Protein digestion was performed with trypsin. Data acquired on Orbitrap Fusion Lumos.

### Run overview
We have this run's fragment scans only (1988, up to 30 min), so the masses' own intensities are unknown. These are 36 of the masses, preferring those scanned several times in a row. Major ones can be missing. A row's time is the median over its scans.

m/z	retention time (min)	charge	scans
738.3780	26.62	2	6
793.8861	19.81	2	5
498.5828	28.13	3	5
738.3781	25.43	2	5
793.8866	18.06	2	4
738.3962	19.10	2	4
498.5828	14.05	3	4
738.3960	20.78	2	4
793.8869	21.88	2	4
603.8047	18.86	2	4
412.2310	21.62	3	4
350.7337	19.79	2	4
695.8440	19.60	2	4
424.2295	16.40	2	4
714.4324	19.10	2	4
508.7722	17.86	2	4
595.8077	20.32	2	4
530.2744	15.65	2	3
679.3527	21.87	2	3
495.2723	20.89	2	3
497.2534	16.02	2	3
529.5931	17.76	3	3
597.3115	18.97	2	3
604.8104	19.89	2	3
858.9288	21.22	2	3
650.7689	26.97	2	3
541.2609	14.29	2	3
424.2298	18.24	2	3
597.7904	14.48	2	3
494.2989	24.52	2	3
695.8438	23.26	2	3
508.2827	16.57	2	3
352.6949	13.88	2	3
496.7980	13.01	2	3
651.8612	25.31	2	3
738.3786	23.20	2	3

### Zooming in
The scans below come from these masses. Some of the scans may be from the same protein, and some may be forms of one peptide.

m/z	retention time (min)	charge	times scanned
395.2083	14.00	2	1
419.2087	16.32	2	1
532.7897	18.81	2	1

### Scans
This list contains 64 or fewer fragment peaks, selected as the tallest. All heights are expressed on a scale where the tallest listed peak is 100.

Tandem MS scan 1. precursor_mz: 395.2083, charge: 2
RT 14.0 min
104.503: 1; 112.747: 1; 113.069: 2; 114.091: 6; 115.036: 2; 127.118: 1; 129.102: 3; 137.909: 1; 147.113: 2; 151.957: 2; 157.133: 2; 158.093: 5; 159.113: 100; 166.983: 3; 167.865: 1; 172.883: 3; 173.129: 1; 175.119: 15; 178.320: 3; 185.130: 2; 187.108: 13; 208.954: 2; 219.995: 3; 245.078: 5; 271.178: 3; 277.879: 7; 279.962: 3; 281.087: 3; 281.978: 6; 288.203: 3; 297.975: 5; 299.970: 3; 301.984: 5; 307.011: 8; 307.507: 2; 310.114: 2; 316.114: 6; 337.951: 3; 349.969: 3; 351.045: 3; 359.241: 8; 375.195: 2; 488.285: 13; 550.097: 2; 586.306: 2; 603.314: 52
Peptide: SVDEALR (0.85)
Fragment ions: 159.113 a2, 603.314 y5, 175.119 y1, 187.108 b2, 488.285 y4, 359.241 y3, 316.114 int(DEA), 245.078 int(DE), 158.093 y1-NH3, 271.178 y2-NH3, 288.203 y2, 157.133 int(AL-CO), 185.130 int(AL)

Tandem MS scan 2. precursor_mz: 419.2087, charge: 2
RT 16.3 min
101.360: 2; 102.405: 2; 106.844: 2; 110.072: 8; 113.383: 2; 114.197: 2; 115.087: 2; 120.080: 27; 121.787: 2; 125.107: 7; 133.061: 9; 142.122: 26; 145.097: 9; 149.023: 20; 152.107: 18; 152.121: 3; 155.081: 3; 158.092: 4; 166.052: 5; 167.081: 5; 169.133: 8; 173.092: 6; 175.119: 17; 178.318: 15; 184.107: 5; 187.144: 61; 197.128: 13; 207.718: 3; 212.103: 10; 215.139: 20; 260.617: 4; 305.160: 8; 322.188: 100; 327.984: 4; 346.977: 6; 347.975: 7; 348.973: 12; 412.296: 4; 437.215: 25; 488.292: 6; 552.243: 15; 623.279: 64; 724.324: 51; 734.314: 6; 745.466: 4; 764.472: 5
Peptide: LTADDFR (0.99)
Fragment ions: 322.188 y2, 623.279 y5, 187.144 a2, 724.324 y6, 120.080 imm. F, 437.215 y3, 215.139 b2, 175.119 y1, 552.243 y4, 197.128 b2-H2O, 145.097 int(TA-CO), 305.160 y2-NH3, 173.092 int(TA), 158.092 y1-NH3, 155.081 int(TA-H2O)

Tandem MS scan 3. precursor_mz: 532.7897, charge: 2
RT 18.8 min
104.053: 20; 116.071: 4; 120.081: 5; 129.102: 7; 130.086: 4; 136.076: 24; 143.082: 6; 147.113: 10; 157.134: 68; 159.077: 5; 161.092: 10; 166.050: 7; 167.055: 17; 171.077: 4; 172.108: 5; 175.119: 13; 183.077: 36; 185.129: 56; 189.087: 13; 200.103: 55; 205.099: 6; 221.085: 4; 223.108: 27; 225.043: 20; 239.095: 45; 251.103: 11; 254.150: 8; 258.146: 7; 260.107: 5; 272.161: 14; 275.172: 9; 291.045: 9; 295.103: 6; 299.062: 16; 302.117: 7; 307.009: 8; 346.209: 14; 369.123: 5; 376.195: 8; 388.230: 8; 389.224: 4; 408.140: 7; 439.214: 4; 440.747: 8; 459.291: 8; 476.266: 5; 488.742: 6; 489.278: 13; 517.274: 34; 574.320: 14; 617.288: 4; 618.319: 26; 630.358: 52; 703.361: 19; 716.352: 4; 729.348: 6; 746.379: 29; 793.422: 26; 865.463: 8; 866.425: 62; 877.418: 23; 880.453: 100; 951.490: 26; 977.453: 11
Peptide: LASYLENVR (0.99)
Fragment ions: 880.453 y7, 157.134 a2, 185.129 b2, 630.358 y5, 517.274 y4, 951.490 y8, 793.422 y6, 136.076 imm. Y, 272.161 b3, 175.119 y1, 254.150 b3-H2O, 388.230 y3
Further peaks fit a co-eluting peptide: AQYEDIAQK, 2+, precursor 533.26. Ions: 147.113 y1, 200.103 b2, 275.172 y2, 346.209 y3, 459.291 y4, 574.320 y5, 703.361 y6, 866.425 y7

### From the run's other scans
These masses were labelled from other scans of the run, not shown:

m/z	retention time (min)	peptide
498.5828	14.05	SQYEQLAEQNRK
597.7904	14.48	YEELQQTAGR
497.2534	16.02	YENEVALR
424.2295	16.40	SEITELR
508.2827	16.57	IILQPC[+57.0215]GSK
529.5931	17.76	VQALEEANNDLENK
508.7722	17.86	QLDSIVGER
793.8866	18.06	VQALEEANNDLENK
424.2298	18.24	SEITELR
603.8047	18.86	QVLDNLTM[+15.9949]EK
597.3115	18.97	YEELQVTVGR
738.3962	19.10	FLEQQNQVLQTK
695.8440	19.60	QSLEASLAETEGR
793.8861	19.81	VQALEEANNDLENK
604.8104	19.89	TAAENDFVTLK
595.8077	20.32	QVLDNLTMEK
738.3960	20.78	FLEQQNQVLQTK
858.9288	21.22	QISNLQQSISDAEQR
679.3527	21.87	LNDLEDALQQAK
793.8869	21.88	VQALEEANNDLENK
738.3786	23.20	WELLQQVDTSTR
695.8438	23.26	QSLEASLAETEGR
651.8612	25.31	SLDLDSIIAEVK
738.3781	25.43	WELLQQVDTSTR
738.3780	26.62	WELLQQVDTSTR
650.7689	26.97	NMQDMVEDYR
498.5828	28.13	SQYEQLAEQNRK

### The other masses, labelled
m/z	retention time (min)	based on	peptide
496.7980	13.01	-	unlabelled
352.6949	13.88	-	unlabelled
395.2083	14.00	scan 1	SVDEALR
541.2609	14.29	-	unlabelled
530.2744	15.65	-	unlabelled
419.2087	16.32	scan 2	LTADDFR
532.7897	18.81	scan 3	LASYLENVR
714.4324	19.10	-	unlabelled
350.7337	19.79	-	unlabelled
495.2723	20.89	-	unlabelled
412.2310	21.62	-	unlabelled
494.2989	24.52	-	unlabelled